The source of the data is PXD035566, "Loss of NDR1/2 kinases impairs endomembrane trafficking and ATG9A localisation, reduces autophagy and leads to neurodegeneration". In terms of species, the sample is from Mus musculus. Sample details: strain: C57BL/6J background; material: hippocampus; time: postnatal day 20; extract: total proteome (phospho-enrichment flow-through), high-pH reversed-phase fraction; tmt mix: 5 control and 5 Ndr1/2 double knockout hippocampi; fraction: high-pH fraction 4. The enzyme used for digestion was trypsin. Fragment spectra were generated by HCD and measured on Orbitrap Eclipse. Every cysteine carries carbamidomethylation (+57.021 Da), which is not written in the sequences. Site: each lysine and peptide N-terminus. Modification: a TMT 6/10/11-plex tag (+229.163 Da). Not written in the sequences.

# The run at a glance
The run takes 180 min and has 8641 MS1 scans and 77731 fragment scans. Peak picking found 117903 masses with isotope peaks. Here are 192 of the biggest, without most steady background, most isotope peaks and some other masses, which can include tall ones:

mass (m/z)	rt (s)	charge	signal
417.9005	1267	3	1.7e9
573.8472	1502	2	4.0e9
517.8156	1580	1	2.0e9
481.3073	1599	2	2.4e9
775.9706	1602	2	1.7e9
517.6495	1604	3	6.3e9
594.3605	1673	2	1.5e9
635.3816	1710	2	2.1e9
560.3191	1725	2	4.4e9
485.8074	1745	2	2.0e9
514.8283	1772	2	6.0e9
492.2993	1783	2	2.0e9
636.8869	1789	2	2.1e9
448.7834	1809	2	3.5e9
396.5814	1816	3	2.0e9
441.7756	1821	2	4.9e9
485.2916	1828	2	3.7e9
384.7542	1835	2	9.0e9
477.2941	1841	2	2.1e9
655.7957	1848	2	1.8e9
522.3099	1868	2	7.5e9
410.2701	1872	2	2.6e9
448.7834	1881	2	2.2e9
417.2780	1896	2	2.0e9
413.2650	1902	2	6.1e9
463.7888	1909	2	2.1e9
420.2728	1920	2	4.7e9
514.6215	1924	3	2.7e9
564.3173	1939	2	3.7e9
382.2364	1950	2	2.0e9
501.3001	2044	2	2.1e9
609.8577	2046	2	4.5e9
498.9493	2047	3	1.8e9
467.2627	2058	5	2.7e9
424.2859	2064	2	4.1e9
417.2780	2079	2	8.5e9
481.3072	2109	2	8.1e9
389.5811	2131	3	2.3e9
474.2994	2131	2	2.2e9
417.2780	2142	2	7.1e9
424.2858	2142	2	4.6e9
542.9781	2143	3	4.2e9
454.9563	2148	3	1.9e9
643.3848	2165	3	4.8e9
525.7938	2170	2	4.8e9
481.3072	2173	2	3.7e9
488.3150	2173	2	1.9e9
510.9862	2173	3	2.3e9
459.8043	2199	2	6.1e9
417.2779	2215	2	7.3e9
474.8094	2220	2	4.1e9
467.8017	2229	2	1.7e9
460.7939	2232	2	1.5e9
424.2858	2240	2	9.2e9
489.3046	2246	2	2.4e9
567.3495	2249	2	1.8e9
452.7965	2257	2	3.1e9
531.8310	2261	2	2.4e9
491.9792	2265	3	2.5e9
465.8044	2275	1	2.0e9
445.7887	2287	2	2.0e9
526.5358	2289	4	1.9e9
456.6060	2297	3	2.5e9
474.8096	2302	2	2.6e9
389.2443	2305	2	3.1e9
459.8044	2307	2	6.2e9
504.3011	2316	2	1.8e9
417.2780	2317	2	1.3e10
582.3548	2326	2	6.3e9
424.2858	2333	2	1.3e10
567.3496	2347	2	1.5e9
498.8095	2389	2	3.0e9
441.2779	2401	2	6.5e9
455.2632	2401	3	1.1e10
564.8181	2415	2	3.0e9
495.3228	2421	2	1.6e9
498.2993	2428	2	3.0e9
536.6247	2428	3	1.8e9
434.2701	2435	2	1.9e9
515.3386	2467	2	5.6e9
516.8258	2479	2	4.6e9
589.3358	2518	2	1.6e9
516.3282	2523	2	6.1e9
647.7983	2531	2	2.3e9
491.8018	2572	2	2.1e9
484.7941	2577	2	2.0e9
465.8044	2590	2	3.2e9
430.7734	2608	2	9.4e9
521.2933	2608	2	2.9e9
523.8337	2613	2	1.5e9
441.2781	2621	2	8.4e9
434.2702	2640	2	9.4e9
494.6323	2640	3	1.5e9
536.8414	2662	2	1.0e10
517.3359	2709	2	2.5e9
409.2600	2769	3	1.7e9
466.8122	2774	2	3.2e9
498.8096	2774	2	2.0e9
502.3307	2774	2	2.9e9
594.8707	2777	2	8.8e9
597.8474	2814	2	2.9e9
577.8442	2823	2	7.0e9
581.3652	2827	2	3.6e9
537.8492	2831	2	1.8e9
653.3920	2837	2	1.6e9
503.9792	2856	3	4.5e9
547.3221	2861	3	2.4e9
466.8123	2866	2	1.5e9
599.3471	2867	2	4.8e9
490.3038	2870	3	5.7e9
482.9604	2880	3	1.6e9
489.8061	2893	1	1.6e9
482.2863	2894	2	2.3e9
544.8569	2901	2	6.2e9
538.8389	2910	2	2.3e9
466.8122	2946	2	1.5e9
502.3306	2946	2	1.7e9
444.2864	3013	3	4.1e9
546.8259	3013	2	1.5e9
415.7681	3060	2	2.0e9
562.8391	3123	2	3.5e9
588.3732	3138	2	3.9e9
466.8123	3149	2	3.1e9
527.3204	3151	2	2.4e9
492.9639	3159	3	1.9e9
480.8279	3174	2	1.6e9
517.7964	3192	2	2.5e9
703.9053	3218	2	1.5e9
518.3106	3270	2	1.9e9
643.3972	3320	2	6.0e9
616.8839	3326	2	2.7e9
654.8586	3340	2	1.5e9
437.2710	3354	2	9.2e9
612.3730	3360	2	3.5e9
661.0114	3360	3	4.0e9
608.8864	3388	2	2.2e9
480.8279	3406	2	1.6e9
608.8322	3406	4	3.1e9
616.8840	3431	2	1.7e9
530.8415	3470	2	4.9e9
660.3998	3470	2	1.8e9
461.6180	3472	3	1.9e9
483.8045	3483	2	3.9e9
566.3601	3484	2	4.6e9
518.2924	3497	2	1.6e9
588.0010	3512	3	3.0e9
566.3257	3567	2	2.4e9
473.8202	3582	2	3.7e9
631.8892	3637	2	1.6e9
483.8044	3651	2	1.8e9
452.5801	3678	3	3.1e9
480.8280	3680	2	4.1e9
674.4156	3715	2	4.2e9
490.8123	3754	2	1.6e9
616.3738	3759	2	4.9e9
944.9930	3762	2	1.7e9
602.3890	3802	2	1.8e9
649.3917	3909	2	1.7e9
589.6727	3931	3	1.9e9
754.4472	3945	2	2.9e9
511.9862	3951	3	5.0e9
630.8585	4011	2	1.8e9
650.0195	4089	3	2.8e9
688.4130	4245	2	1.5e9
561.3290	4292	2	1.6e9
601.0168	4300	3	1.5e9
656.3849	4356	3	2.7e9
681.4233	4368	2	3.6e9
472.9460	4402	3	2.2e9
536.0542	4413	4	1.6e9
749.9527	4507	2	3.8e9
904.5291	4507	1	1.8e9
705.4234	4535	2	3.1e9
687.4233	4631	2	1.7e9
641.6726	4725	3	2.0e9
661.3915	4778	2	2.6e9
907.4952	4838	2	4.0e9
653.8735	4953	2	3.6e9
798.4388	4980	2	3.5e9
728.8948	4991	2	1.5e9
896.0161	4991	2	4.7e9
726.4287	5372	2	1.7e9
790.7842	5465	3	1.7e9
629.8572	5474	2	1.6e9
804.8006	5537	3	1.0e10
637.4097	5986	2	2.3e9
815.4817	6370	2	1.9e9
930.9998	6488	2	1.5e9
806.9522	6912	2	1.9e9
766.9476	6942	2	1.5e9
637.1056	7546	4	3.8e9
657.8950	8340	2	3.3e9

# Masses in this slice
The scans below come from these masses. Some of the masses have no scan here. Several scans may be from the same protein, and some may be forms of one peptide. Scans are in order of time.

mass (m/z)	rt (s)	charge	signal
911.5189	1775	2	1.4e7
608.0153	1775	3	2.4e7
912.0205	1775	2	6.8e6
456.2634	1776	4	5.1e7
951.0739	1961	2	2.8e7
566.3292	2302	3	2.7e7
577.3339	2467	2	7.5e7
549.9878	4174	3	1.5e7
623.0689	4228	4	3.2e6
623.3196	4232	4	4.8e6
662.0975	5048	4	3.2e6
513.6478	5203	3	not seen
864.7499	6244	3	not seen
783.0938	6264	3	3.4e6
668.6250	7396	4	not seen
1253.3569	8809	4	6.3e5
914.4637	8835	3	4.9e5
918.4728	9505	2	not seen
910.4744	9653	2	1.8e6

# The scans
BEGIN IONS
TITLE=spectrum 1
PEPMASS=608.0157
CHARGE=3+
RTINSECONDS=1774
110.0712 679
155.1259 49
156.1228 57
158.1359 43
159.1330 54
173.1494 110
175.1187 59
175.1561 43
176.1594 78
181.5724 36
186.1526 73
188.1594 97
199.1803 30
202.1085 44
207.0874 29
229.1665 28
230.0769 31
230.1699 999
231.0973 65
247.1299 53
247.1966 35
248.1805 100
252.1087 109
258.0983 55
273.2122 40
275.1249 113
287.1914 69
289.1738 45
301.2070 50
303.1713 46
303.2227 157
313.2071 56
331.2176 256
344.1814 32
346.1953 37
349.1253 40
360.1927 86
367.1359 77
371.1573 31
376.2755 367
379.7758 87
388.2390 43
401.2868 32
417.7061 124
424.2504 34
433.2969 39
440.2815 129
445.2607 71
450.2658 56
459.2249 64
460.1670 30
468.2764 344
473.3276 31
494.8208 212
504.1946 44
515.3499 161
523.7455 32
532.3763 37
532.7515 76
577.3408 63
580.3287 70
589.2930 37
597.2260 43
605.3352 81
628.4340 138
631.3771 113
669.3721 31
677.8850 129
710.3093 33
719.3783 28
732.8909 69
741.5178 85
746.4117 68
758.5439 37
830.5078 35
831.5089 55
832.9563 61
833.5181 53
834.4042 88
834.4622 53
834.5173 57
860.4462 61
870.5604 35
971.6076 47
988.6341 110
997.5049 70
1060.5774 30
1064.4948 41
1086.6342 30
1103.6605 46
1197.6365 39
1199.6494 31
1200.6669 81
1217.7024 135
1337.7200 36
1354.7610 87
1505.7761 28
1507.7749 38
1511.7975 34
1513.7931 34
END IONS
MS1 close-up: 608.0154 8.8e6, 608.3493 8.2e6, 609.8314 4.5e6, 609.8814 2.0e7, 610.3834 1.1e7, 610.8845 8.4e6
First choice: THHNDTELIRK (prob. 99%)
Fragment ions:
y1	376.2755
y2	532.3763
y4	758.5439
y4++	379.7758
y6	988.6341
y6++	494.8208
y7	1103.6605
y8	1217.7024
y9	1354.7610
y9++	677.8850
y10++	746.4117
b1	331.2176
b2	468.2764
b3	605.3352
b3++	303.1713
b4	719.3783
b4++	360.1927
b5	834.4042
b5++	417.7061
b7	1064.4948
b7++	532.7515
b8++	589.2930
y2-NH3	515.3499
y3-NH3	628.4340
y4-NH3	741.5178
y5-NH3	870.5604
y6-NH3	971.6076
y7-NH3	1086.6342
y8-NH3	1200.6669
y9-NH3++	669.3721
b2-H2O	450.2658
b6-H2O++	459.2249
b7-H2O++	523.7455
a1	303.2227
a2	440.2815
a3	577.3408
int. ND	230.0769
int. TE	231.0973
int. HH-CO	247.1299
int. HN	252.1087
int. HH	275.1249
int. TEL	344.1814
int. HND	367.1359
int. NDTE	460.1670
int. HHND	504.1946
immonium H	110.0712
cleaved tag	230.1699

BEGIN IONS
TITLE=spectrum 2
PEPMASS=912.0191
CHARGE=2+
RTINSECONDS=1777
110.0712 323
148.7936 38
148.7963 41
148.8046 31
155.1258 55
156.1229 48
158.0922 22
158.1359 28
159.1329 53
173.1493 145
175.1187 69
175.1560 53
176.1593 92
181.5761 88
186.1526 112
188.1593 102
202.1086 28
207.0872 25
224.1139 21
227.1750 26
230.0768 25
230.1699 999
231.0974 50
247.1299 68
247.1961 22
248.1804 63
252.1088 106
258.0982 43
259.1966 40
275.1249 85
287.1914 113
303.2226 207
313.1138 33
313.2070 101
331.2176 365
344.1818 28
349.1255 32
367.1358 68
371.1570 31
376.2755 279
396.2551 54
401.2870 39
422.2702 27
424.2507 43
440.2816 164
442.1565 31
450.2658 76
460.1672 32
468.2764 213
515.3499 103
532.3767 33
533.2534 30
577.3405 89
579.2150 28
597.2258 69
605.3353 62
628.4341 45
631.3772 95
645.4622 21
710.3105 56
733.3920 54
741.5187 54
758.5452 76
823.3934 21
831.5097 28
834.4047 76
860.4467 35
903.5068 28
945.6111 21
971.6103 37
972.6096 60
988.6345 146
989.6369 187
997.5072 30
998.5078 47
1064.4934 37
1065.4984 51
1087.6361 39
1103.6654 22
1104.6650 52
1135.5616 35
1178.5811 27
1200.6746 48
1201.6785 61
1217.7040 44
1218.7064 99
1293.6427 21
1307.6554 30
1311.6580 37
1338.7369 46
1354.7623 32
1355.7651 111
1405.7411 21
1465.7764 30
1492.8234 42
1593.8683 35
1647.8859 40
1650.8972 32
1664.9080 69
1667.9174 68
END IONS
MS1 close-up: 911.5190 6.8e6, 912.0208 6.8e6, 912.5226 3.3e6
First choice: THHNDTELIRK selected as M+1 (prob. 99%)
Fragment ions:
y1	376.2755
y2	532.3767
y3	645.4622
y4	758.5452
y6	988.6345
y7	1103.6654
y8	1217.7040
y9	1354.7623
b1	331.2176
b2	468.2764
b3	605.3353
b5	834.4047
b7	1064.4934
y2-NH3	515.3499
y3-NH3	628.4341
y4-NH3	741.5187
y6-NH3	971.6103
y8-NH3	1200.6746
b2-H2O	450.2658
a1	303.2226
a2	440.2816
a3	577.3405
int. TEL	344.1818
int. HND	367.1358
int. NDTE	460.1672
immonium H	110.0712
cleaved tag	230.1699
y6-NH3 13C	972.6096
y6 13C	989.6369
b7 13C	1065.4984
y7 13C	1104.6650
y8-NH3 13C	1201.6785
y8 13C	1218.7064
y9 13C	1355.7651

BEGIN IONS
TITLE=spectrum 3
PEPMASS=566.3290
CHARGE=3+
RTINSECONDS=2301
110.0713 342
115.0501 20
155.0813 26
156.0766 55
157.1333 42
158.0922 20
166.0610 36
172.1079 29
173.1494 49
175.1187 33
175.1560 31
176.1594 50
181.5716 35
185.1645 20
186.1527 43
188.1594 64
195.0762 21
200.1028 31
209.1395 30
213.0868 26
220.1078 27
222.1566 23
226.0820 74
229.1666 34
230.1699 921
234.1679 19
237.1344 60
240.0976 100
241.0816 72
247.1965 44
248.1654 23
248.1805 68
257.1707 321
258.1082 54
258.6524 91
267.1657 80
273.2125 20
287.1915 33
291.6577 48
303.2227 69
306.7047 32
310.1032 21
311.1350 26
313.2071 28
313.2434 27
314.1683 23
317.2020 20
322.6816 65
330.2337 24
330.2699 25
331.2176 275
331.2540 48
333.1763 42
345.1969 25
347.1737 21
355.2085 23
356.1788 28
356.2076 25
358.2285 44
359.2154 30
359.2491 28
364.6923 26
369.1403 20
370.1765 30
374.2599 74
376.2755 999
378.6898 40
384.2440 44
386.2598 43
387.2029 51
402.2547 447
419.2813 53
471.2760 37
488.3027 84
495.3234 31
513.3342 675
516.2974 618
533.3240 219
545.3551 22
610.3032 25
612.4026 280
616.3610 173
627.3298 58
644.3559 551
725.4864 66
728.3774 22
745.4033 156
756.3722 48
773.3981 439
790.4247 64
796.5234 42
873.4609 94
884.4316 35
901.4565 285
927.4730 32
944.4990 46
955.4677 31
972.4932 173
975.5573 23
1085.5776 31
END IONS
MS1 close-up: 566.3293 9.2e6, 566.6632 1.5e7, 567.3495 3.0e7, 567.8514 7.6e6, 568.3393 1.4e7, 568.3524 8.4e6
First choice: TANQEQAIVHK (prob. 99%)
Fragment ions:
y1	376.2755
y2	513.3342
y2++	257.1707
y3	612.4026
y3++	306.7047
y4	725.4864
y5	796.5234
b1	331.2176
b2	402.2547
b3	516.2974
b4	644.3559
b5	773.3981
b6	901.4565
b7	972.4932
b8	1085.5776
y1-NH3	359.2491
y2-H2O	495.3234
b2-H2O	384.2440
b4-NH3	627.3298
b5-NH3	756.3722
b6-NH3	884.4316
b7-NH3	955.4677
a1	303.2227
a2	374.2599
a3	488.3027
a4	616.3610
a5	745.4033
a6	873.4609
a7	944.4990
int. QA-CO	172.1079
int. QA	200.1028
int. VH-CO	209.1395
int. VH	237.1344
int. QE-H2O	240.0976
int. QE	258.1082
immonium H	110.0713
cleaved tag	230.1699

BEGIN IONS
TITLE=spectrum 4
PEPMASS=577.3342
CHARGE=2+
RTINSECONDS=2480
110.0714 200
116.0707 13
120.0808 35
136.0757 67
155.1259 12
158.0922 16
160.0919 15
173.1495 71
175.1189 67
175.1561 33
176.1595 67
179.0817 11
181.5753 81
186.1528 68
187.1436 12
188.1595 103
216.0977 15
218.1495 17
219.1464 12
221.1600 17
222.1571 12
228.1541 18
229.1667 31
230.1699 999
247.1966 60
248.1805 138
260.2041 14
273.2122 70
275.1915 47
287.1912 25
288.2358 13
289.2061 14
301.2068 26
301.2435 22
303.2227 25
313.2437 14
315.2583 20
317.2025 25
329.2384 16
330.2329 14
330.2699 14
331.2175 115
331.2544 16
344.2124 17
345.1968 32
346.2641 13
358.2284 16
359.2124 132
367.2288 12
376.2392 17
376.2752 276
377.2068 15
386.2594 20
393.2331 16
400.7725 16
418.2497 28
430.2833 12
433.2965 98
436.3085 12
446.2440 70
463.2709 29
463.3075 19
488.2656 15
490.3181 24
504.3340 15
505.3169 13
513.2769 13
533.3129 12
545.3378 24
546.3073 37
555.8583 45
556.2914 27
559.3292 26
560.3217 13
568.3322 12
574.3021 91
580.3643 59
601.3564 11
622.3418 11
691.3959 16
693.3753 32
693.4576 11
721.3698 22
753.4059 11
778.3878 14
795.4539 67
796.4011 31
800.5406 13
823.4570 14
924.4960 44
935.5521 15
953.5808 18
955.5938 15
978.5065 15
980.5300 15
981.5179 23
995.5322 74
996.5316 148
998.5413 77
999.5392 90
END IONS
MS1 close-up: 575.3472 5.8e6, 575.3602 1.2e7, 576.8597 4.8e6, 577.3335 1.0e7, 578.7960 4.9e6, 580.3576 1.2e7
First choice: ESGFAGK (prob. 95%)
Fragment ions:
y1	376.2752
y2	433.2965
y3	504.3340
y6	795.4539
b1	359.2124
b2	446.2440
b5	721.3698
b6	778.3878
y5-NH3	691.3959
a1	331.2175
a2	418.2497
a5	693.3753
prec-H2O++	568.3322
immonium F	120.0808
cleaved tag	230.1699

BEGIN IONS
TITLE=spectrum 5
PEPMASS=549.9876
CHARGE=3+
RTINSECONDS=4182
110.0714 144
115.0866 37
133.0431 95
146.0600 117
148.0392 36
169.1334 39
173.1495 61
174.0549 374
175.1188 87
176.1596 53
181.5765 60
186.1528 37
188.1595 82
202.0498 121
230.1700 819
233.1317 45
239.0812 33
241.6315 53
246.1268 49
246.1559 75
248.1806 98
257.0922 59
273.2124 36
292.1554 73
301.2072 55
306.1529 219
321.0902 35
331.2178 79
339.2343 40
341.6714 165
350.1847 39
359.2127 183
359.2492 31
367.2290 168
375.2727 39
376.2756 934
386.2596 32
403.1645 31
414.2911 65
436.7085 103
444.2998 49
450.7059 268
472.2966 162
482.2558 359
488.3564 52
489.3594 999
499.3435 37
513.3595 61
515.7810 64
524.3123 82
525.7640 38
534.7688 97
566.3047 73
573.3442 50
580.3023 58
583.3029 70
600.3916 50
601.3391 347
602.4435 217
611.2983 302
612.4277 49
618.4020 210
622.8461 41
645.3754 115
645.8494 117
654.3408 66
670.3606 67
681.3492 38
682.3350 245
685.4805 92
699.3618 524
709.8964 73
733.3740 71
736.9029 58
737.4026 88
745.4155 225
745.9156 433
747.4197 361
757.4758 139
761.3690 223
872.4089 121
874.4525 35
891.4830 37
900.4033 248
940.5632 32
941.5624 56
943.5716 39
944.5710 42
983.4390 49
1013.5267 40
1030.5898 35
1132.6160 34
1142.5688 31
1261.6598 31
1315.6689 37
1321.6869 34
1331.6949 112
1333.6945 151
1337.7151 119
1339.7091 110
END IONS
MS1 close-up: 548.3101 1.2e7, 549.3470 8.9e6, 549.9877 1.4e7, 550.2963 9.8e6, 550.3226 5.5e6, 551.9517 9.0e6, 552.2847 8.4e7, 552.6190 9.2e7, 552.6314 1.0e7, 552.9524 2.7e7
First choice: ELECIREIK (prob. 99%)
Fragment ions:
y1	376.2756
y2	489.3594
y3	618.4020
y5++	444.2998
y6++	524.3123
y8++	645.3754
b1	359.2127
b2	472.2966
b3	601.3391
b4	761.3690
b5	874.4525
b6++	515.7810
b7++	580.3023
y1-NH3	359.2492
y3-H2O	600.3916
y4-NH3	757.4758
y6-NH3	1030.5898
b6-NH3	1013.5267
b7-NH3	1142.5688
a1	331.2178
a3	573.3442
a4	733.3740
int. LEC	403.1645
immonium C(cam)	133.0431
cleaved tag	230.1700

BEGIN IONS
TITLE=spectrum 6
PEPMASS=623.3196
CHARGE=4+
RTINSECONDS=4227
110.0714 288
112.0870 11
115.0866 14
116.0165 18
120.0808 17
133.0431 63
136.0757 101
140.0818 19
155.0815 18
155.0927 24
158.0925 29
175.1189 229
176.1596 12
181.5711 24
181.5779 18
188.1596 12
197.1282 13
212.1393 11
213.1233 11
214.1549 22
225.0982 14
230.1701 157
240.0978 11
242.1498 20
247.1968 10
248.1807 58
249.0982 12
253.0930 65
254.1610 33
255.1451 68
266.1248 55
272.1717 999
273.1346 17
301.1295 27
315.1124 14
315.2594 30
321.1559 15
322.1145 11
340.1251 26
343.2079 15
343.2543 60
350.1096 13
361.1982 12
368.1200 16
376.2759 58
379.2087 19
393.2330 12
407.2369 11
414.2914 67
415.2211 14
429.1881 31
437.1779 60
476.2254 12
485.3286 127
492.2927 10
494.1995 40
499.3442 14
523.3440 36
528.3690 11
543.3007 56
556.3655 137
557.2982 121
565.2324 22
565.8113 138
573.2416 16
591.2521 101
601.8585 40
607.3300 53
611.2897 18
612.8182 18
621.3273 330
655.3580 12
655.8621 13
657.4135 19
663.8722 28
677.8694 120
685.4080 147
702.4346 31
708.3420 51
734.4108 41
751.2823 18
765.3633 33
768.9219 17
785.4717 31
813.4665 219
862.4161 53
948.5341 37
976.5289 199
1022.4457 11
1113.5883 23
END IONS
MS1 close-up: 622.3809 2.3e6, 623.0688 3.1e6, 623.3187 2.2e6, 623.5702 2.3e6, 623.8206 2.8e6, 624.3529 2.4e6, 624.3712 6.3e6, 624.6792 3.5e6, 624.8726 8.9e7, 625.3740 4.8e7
First choice: LAAAEQYHQILCPGPSHDPR selected as M+1 (prob. 99%)
Fragment ions:
y1	175.1189
y2	272.1717
y5	611.2897
y6	708.3420
y7	765.3633
y8	862.4161
y9	1022.4457
b1	343.2543
b2	414.2914
b3	485.3286
b4	556.3655
b5	685.4080
b6	813.4665
b7	976.5289
b8	1113.5883
b8++	557.2982
b9++	621.3273
b10++	677.8694
b11++	734.4108
y1-NH3	158.0925
y2-H2O	254.1610
y2-NH3	255.1451
b9-NH3++	612.8182
a1	315.2594
a4	528.3690
a5	657.4135
a6	785.4717
a7	948.5341
int. PG	155.0815
int. QI-CO	214.1549
int. SH	225.0982
int. QI	242.1498
int. HD	253.0930
int. HQ	266.1248
int. YH-CO	273.1346
int. YH	301.1295
int. CPG	315.1124
int. SHD-H2O	322.1145
int. SHD	340.1251
int. HQI	379.2087
int. QYH	429.1881
int. PSHD	437.1779
int. PGPSH	476.2254
int. HQIL	492.2927
int. PGPSHD	591.2521
immonium H	110.0714
immonium R-NH3	112.0870
immonium C(cam)	133.0431
immonium Y	136.0757
cleaved tag	230.1701

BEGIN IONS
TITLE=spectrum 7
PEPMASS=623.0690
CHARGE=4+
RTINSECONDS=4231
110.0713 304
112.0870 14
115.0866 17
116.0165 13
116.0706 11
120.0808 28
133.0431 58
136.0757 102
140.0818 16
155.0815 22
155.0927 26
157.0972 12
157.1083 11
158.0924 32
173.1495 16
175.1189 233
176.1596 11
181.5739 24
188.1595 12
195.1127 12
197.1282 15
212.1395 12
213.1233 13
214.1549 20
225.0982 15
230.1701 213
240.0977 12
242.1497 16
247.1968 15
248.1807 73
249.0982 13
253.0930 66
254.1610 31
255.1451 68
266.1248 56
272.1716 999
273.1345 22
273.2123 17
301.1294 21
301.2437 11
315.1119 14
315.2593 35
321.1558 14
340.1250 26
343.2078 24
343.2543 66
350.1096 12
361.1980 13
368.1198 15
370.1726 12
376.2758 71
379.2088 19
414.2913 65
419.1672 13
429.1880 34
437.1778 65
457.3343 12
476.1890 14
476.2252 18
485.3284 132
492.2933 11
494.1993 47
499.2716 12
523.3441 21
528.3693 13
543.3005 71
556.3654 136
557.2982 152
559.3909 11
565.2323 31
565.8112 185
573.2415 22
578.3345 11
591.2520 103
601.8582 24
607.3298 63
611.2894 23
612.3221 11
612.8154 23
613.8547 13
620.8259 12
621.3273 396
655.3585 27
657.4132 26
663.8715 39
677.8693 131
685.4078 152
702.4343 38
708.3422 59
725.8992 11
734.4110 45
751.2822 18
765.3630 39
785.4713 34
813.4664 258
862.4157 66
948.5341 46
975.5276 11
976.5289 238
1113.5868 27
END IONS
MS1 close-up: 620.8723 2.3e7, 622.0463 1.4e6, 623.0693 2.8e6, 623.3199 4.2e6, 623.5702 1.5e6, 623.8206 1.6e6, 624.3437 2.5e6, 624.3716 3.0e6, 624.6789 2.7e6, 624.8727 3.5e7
First choice: LAAAEQYHQILCPGPSHDPR (prob. 99%)
Fragment ions:
y1	175.1189
y2	272.1716
y5	611.2894
y6	708.3422
y7	765.3630
y8	862.4157
b1	343.2543
b2	414.2913
b3	485.3284
b4	556.3654
b5	685.4078
b6	813.4664
b7	976.5289
b8	1113.5868
b8++	557.2982
b9++	621.3273
b10++	677.8693
b11++	734.4110
y1-H2O	157.1083
y1-NH3	158.0924
y2-H2O	254.1610
y2-NH3	255.1451
y3-NH3	370.1726
b9-H2O++	612.3221
b9-NH3++	612.8154
b11-NH3++	725.8992
a1	315.2593
a3	457.3343
a4	528.3693
a5	657.4132
a6	785.4713
a7	948.5341
int. PG	155.0815
int. QI-CO	214.1549
int. SH	225.0982
int. QI	242.1497
int. HD	253.0930
int. HQ	266.1248
int. YH-CO	273.1345
int. YH	301.1294
int. CPG	315.1119
int. SHD	340.1250
int. HQI	379.2088
int. QYH	429.1880
int. PSHD	437.1778
int. PGPSH	476.2252
int. HQIL	492.2933
int. PGPSHD	591.2520
immonium H	110.0713
immonium R-NH3	112.0870
immonium C(cam)	133.0431
immonium Y	136.0757
cleaved tag	230.1701

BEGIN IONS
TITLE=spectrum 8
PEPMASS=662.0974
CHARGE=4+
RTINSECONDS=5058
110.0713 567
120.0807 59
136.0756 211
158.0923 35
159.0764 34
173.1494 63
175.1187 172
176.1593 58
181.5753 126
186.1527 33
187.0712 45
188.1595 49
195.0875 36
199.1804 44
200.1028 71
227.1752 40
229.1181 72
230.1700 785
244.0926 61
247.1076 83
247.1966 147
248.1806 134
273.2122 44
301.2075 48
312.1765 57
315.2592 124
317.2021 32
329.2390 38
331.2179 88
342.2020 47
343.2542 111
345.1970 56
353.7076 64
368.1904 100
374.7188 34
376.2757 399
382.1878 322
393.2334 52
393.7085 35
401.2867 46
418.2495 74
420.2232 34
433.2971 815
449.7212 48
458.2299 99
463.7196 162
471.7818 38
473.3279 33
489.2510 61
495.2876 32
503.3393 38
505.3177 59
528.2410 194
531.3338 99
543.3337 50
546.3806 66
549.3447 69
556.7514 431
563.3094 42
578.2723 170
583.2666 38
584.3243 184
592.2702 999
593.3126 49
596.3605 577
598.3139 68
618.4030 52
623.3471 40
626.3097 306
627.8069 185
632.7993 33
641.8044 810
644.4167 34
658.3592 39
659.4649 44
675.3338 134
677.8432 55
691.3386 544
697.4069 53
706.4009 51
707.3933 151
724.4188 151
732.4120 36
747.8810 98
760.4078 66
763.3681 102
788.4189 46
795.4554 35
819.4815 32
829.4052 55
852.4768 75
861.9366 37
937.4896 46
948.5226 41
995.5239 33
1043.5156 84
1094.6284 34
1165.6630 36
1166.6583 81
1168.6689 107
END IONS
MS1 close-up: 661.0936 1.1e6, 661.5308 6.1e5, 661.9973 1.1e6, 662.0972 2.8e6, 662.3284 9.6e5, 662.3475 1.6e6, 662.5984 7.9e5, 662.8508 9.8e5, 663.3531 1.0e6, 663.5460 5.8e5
First choice: DGSHHYEGAVVILDAGAQYGK (prob. 99%)
Fragment ions:
y1	376.2757
y2	433.2971
y3	596.3605
y4	724.4188
y5	795.4554
y6	852.4768
b1	345.1970
b3	489.2510
b4	626.3097
b5	763.3681
b5++	382.1878
b6++	463.7196
b7++	528.2410
b8++	556.7514
b9++	592.2702
b10++	641.8044
b11++	691.3386
b12++	747.8810
b14++	861.9366
y4-NH3	707.3933
b9-H2O++	583.2666
b10-H2O++	632.7993
a1	317.2021
a4	598.3139
int. EG-CO	159.0764
int. EG	187.0712
int. IL-CO	199.1804
int. AQ	200.1028
int. IL	227.1752
int. LD	229.1181
int. DAG	244.0926
int. ILD	342.2020
immonium H	110.0713
immonium Y	136.0756
cleaved tag	230.1700
Apparently also in the isolation window: ALEYIEK (2+, m/z 662.40): y2 505.3177, b3 543.3337, y3 618.4030, b4 706.4009, b5 819.4815, b6 948.5226

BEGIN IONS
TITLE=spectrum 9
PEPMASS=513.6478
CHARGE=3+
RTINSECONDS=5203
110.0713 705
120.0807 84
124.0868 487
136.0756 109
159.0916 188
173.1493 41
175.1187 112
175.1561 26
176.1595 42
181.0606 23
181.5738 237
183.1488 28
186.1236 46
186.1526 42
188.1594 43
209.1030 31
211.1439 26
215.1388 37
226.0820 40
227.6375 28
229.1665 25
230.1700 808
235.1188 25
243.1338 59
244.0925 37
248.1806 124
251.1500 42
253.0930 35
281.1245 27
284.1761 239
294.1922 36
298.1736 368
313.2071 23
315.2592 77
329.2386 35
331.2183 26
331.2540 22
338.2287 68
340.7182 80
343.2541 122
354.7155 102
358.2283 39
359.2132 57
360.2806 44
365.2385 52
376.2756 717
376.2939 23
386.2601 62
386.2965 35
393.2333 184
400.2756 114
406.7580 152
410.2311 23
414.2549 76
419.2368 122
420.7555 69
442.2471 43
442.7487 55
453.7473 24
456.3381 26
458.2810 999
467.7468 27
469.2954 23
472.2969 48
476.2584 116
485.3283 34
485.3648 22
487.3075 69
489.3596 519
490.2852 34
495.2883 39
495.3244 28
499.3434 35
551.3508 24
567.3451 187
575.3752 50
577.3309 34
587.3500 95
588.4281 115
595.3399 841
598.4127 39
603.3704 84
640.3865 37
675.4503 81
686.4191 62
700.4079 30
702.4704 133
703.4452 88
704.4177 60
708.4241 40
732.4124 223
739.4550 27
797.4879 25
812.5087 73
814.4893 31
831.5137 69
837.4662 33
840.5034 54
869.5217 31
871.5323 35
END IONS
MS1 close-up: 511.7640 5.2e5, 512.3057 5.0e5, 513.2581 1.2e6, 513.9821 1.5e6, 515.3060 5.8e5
First choice: LDHLENVIK (prob. 99%)
Fragment ions:
y1	376.2756
y2	489.3596
y3	588.4281
y4	702.4704
y5	831.5137
b1	343.2541
b2	458.2810
b3	595.3399
b3++	298.1736
b4	708.4241
b4++	354.7155
b5	837.4662
b5++	419.2368
b6++	476.2584
y5-NH3	814.4893
b3-H2O	577.3309
b5-H2O++	410.2311
b6-NH3++	467.7468
a1	315.2592
a3	567.3451
int. LE-CO	215.1388
int. EN-H2O	226.0820
int. LE	243.1338
int. EN	244.0925
int. HL	251.1500
int. DH	253.0930
immonium H	110.0713
cleaved tag	230.1700

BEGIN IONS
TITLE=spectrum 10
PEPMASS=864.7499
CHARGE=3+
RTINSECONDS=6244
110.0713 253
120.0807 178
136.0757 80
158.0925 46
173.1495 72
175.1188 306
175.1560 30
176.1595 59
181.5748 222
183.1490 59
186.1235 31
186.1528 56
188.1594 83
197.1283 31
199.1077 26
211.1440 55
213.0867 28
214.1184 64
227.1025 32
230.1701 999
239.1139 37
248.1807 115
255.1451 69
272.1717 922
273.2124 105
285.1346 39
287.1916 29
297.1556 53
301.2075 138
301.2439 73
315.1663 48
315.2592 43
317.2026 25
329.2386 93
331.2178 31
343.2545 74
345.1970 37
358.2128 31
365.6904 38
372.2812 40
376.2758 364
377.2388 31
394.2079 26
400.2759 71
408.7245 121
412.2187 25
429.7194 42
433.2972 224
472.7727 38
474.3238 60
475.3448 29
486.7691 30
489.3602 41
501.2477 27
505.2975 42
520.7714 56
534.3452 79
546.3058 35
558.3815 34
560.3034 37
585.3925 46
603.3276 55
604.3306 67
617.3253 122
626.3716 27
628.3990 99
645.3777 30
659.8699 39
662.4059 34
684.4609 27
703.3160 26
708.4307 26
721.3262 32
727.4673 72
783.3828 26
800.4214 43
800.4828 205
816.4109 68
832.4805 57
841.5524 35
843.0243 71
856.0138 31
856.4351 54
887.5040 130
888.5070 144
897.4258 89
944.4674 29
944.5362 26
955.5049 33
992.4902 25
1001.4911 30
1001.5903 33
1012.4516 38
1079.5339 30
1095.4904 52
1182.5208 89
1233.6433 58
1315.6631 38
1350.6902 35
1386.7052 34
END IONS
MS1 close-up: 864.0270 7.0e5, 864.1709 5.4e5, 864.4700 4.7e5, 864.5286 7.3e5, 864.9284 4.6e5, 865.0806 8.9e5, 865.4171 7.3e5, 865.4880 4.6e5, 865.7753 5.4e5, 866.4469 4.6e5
First choice: SVREDGVFNISM[Oxidation]DNTCSLFR (prob. 90%)
Fragment ions:
y1	175.1188
y6	783.3828
y7	897.4258
y8	1012.4516
b1	317.2026
b5++	408.7245
b7++	486.7691
b8++	560.3034
b9	1233.6433
b9++	617.3253
y1-NH3	158.0925
y9-CH4SO	1095.4904
y10-CH4SO	1182.5208
b6-NH3	856.4351
b7-NH3	955.5049
immonium F	120.0807
cleaved tag	230.1701

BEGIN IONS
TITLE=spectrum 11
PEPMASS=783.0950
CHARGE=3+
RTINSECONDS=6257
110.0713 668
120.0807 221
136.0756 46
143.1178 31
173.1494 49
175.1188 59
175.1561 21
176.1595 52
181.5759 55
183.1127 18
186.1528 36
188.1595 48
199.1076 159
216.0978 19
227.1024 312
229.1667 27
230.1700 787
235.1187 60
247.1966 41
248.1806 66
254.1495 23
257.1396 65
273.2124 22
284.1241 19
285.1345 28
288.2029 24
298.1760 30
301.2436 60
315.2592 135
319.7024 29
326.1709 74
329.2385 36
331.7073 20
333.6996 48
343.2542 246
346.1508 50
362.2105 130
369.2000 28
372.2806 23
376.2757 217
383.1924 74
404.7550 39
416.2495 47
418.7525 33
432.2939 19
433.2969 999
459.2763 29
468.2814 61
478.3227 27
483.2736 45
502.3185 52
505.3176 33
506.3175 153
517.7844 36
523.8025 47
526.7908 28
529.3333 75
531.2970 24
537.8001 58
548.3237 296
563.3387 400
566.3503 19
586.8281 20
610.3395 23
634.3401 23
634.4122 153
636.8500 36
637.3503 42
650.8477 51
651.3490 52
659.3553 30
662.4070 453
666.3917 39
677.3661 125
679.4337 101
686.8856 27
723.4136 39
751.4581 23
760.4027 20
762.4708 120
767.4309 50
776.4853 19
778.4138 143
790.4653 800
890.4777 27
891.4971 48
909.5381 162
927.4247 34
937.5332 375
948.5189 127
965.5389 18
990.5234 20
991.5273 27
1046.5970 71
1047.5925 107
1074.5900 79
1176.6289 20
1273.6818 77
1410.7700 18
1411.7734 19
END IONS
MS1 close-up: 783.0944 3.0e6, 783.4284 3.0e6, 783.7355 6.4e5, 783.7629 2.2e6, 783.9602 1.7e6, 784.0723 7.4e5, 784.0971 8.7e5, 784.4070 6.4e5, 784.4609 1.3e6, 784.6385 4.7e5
First choice: LYGVQFHPEVGLTEN[Deamidated]GK (prob. 99%)
Fragment ions:
y1	376.2757
y2	433.2969
y3	548.3237
y4	677.3661
y5	778.4138
y6	891.4971
y7	948.5189
y8	1047.5925
y9	1176.6289
y10	1273.6818
y10++	637.3503
b1	343.2542
b2	506.3175
b3	563.3387
b4	662.4070
b5	790.4653
b6	937.5332
b7	1074.5900
b7++	537.8001
b9++	650.8477
y3-NH3	531.2970
y4-H2O	659.3553
y5-H2O	760.4027
a1	315.2592
a2	478.3227
a4	634.4122
a5	762.4708
a6	909.5381
a7	1046.5970
int. PE-CO	199.1076
int. PE	227.1024
int. HP	235.1187
int. FH-CO	257.1396
int. FH	285.1345
int. PEV	326.1709
int. PEVG	383.1924
immonium H	110.0713
immonium F	120.0807
immonium Y	136.0756
cleaved tag	230.1700
b9++ 13C	651.3490

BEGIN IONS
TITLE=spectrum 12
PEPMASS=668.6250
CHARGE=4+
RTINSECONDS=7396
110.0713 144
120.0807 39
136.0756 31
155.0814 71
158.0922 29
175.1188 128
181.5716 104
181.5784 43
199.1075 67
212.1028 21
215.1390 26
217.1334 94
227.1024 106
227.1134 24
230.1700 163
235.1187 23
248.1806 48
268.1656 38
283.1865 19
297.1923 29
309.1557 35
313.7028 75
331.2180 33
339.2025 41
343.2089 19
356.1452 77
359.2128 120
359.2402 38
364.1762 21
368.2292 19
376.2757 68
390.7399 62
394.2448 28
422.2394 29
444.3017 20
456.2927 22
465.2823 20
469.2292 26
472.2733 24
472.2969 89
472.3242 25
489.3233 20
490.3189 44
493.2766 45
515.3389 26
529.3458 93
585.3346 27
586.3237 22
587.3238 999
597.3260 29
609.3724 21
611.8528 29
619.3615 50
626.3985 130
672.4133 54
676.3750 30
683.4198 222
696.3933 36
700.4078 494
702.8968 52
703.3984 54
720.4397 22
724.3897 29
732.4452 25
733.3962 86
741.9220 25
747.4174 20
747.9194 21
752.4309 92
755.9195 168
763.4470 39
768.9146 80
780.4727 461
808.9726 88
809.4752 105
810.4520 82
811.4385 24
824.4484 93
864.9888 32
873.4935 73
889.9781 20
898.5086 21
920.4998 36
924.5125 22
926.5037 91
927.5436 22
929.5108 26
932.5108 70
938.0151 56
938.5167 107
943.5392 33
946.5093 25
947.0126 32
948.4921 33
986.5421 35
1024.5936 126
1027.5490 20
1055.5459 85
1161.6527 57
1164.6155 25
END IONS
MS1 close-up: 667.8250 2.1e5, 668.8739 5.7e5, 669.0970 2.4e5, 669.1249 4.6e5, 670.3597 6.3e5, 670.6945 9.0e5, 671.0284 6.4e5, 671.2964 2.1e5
First choice: ELDLPEELVSRHPFPGPGLAIR (prob. 99%)
Fragment ions:
y1	175.1188
y3	359.2402
y4	472.3242
y5	529.3458
y6	626.3985
y6++	313.7028
y7	683.4198
y8	780.4727
y8++	390.7399
y9	927.5436
y10	1024.5936
y11	1161.6527
y13++	702.8968
y14++	752.4309
y15++	808.9726
y16++	873.4935
y17++	938.0151
y18++	986.5421
b1	359.2128
b2	472.2969
b3	587.3238
b4	700.4078
b6	926.5037
b7	1055.5459
b11++	755.9195
b12++	824.4484
b14++	946.5093
y1-NH3	158.0922
y6-NH3	609.3724
y8-NH3	763.4470
y16-NH3++	864.9888
y17-NH3++	929.5108
a1	331.2180
a2	444.3017
a4	672.4133
a6	898.5086
a7	1027.5490
int. PG	155.0814
int. PE-CO	199.1075
int. GPG	212.1028
int. PE	227.1024
int. HP	235.1187
int. PGL	268.1656
int. PGPG	309.1557
int. PGLA	339.2025
int. VSR	343.2089
int. PEE	356.1452
int. PGPGL	422.2394
int. LVSR	456.2927
int. LPEE	469.2292
int. PGPGLA	493.2766
immonium H	110.0713
immonium F	120.0807
cleaved tag	230.1700
y13++ 13C	703.3984
y15++ 13C	809.4752
y17++ 13C	938.5167
b14++ 13C	947.0126

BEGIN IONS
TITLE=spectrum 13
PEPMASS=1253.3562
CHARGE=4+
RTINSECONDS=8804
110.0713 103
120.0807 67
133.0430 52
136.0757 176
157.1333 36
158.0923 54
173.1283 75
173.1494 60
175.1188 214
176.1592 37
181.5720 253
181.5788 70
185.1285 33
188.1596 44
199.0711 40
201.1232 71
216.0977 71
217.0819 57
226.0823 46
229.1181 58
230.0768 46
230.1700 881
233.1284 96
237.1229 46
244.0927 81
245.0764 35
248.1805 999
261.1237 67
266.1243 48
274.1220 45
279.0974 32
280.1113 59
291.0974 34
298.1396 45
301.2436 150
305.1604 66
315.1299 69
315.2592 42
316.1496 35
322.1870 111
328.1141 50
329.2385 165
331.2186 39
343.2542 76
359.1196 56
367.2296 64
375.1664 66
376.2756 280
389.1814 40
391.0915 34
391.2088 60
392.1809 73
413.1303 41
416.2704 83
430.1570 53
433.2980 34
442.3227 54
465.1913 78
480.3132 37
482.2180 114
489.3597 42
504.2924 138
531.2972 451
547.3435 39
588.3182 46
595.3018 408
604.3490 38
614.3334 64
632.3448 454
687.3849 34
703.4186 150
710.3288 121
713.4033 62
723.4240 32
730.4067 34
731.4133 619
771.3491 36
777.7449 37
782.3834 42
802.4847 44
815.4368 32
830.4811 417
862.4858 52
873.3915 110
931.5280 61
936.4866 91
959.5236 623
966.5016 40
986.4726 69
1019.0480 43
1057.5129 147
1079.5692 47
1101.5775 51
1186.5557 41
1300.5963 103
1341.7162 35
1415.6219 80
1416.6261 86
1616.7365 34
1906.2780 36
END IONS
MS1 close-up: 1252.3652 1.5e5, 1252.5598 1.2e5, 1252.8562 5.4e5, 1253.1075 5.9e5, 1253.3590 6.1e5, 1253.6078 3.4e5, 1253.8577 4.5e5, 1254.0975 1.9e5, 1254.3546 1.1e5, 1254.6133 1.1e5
First choice: none found

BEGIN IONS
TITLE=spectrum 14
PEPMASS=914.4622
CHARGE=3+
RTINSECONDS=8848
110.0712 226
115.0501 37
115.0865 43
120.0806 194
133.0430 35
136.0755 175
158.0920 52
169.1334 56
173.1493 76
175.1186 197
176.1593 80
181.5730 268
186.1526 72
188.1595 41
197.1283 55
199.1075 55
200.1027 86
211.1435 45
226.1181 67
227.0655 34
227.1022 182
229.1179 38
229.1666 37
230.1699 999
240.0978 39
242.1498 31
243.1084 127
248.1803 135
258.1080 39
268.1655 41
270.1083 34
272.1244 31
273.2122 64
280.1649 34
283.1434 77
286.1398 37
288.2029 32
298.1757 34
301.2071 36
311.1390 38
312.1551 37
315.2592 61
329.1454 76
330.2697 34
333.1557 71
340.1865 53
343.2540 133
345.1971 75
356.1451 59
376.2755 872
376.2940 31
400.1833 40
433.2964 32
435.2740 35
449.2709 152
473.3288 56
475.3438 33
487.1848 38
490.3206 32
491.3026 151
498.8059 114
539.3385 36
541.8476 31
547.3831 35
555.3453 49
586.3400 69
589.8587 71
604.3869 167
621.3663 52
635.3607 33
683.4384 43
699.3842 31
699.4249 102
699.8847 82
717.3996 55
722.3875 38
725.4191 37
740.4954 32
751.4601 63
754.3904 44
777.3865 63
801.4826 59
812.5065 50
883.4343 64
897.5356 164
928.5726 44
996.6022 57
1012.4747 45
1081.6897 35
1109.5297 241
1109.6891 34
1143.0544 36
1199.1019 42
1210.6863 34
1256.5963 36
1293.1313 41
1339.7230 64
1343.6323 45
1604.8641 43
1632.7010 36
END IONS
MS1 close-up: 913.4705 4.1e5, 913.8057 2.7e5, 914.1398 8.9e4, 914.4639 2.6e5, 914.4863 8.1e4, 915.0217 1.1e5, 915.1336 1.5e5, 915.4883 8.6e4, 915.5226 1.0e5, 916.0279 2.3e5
First choice: RATPIEVLCESFPEEMATYLR (prob. 99%)
Fragment ions:
y1	175.1186
y2	288.2029
y6	754.3904
y7	883.4343
y8	1012.4747
y9	1109.5297
y10	1256.5963
y11	1343.6323
y13	1632.7010
y19++	1143.0544
b6	897.5356
b6++	449.2709
b7	996.6022
b7++	498.8059
b8	1109.6891
b8++	555.3453
b9++	635.3607
b10++	699.8847
y1-NH3	158.0920
b5-NH3	751.4601
a8	1081.6897
int. PIE	340.1865
int. PEE	356.1451
int. PEEM	487.1848
immonium F	120.0806
immonium C(cam)	133.0430
immonium Y	136.0755
cleaved tag	230.1699

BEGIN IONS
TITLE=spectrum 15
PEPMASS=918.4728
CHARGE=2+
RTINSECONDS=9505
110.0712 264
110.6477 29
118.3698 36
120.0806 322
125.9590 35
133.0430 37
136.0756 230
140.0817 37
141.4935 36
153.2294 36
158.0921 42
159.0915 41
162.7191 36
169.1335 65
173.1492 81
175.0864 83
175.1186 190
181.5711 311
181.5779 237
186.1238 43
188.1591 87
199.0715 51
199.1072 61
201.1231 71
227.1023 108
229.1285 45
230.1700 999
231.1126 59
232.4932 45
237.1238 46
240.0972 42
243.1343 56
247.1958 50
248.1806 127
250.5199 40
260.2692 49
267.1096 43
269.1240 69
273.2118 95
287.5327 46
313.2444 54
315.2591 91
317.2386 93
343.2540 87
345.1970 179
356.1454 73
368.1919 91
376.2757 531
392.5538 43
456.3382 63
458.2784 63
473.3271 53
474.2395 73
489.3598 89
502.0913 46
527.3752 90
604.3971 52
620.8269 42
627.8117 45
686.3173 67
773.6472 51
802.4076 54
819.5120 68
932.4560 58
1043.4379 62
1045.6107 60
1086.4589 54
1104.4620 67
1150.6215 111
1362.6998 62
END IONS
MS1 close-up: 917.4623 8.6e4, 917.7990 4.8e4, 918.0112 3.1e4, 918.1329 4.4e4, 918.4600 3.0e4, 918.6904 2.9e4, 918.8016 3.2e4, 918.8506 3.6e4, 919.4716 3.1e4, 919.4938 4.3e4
First choice: DEPDW[Oxidation]ESLIFLAR (prob. 65%)
Fragment ions:
y1	175.1186
y7	819.5120
y9	1150.6215
y11	1362.6998
b1	345.1970
b2	474.2395
b4	686.3173
b7	1104.4620
y1-NH3	158.0921
y2-NH3	229.1285
b7-H2O	1086.4589
immonium F	120.0806
immonium W	159.0915
cleaved tag	230.1700

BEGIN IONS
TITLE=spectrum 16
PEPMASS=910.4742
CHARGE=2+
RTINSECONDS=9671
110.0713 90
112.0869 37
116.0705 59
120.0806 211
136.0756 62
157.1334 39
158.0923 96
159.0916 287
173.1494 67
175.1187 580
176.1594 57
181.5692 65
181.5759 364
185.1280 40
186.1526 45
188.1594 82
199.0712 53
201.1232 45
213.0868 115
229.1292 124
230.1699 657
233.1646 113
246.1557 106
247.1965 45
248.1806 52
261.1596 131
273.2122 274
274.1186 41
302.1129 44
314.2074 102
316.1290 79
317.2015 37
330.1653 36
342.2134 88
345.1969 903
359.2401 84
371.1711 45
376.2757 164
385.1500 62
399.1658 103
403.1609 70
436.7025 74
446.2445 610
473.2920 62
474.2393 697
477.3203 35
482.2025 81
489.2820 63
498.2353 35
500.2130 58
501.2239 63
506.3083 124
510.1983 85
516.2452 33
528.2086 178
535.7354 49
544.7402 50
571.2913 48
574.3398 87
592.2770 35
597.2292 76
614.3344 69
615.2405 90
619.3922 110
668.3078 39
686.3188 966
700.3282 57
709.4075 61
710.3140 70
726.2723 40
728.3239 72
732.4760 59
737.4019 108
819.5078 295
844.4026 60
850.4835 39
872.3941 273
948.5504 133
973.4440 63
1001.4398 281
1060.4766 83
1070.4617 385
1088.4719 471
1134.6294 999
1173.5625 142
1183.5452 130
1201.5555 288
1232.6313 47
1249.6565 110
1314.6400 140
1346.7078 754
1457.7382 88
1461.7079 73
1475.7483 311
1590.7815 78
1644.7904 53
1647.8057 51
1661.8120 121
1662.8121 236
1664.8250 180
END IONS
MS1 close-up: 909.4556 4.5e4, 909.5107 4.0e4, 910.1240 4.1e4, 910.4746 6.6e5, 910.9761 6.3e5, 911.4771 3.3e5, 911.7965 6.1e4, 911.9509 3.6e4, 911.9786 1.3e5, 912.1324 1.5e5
First choice: DEPDWESLIFLAR (prob. 99%)
Fragment ions:
y1	175.1187
y2	246.1557
y3	359.2401
y4	506.3083
y5	619.3922
y6	732.4760
y7	819.5078
y8	948.5504
y9	1134.6294
y10	1249.6565
y11	1346.7078
y12	1475.7483
b1	345.1969
b2	474.2393
b3	571.2913
b4	686.3188
b5	872.3941
b6	1001.4398
b7	1088.4719
b8	1201.5555
b9	1314.6400
b10	1461.7079
y1-NH3	158.0923
y2-NH3	229.1292
y3-NH3	342.2134
y4-NH3	489.2820
y10-NH3	1232.6313
y12-H2O	1457.7382
b4-H2O	668.3078
b7-H2O	1070.4617
b8-H2O	1183.5452
a1	317.2015
a2	446.2445
a5	844.4026
a6	973.4440
a7	1060.4766
a8	1173.5625
int. LA-CO	157.1334
int. LA	185.1280
int. SL	201.1232
int. PD	213.0868
int. IF-CO	233.1646
int. IF	261.1596
int. DW-CO	274.1186
int. DW	302.1129
int. SLI	314.2074
int. WE	316.1290
int. ESL	330.1653
int. WES-H2O	385.1500
int. PDW	399.1658
int. WES	403.1609
int. WESL	516.2452
int. EPDW	528.2086
int. PDWES	615.2405
int. PDWESL	728.3239
immonium R-NH3	112.0869
immonium F	120.0806
immonium W	159.0916
cleaved tag	230.1699

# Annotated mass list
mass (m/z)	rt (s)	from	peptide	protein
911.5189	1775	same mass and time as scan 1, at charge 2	THHNDTELIRK	Gmps
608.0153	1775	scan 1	THHNDTELIRK	Gmps
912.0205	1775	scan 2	THHNDTELIRK selected as M+1	Gmps
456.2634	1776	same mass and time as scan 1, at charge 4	THHNDTELIRK	Gmps
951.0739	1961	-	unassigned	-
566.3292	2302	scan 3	TANQEQAIVHK	Smyd5
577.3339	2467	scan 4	ESGFAGK	Gmps
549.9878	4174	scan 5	ELECIREIK	Gmps
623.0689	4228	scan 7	LAAAEQYHQILCPGPSHDPR	Smyd5
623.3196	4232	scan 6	LAAAEQYHQILCPGPSHDPR selected as M+1	Smyd5
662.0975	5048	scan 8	DGSHHYEGAVVILDAGAQYGK	Gmps
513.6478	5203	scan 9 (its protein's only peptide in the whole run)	LDHLENVIK	Galnt18 (rests on one peptide)
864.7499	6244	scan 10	SVREDGVFNISM[Oxidation]DNTCSLFR	Gmps
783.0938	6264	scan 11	LYGVQFHPEVGLTEN[Deamidated]GK	Gmps
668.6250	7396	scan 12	ELDLPEELVSRHPFPGPGLAIR	Gmps
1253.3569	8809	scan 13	unassigned	-
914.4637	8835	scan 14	RATPIEVLCESFPEEMATYLR	Csnk1g2
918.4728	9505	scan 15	DEPDW[Oxidation]ESLIFLAR (uncertain)	Gmps, if the peptide is right
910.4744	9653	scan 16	DEPDWESLIFLAR	Gmps

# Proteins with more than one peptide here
- Scans 1, 2, 4, 5, 8, 10, 11, 12 and 16: 8 peptides of GMP synthase [glutamine-hydrolyzing] (Gmps, Q3THK7). These scans cover residues 19-39, 122-141, 184-200, 223-231, 390-400, 425-446, 536-548 and 601-607 of its 693 residues. Scan 15 may belong here too.
- Scans 3, 6 and 7: 2 peptides of Protein-lysine N-trimethyltransferase SMYD5 (Smyd5, Q3TYX3). These scans cover residues 125-144 and 196-206 of its 416 residues.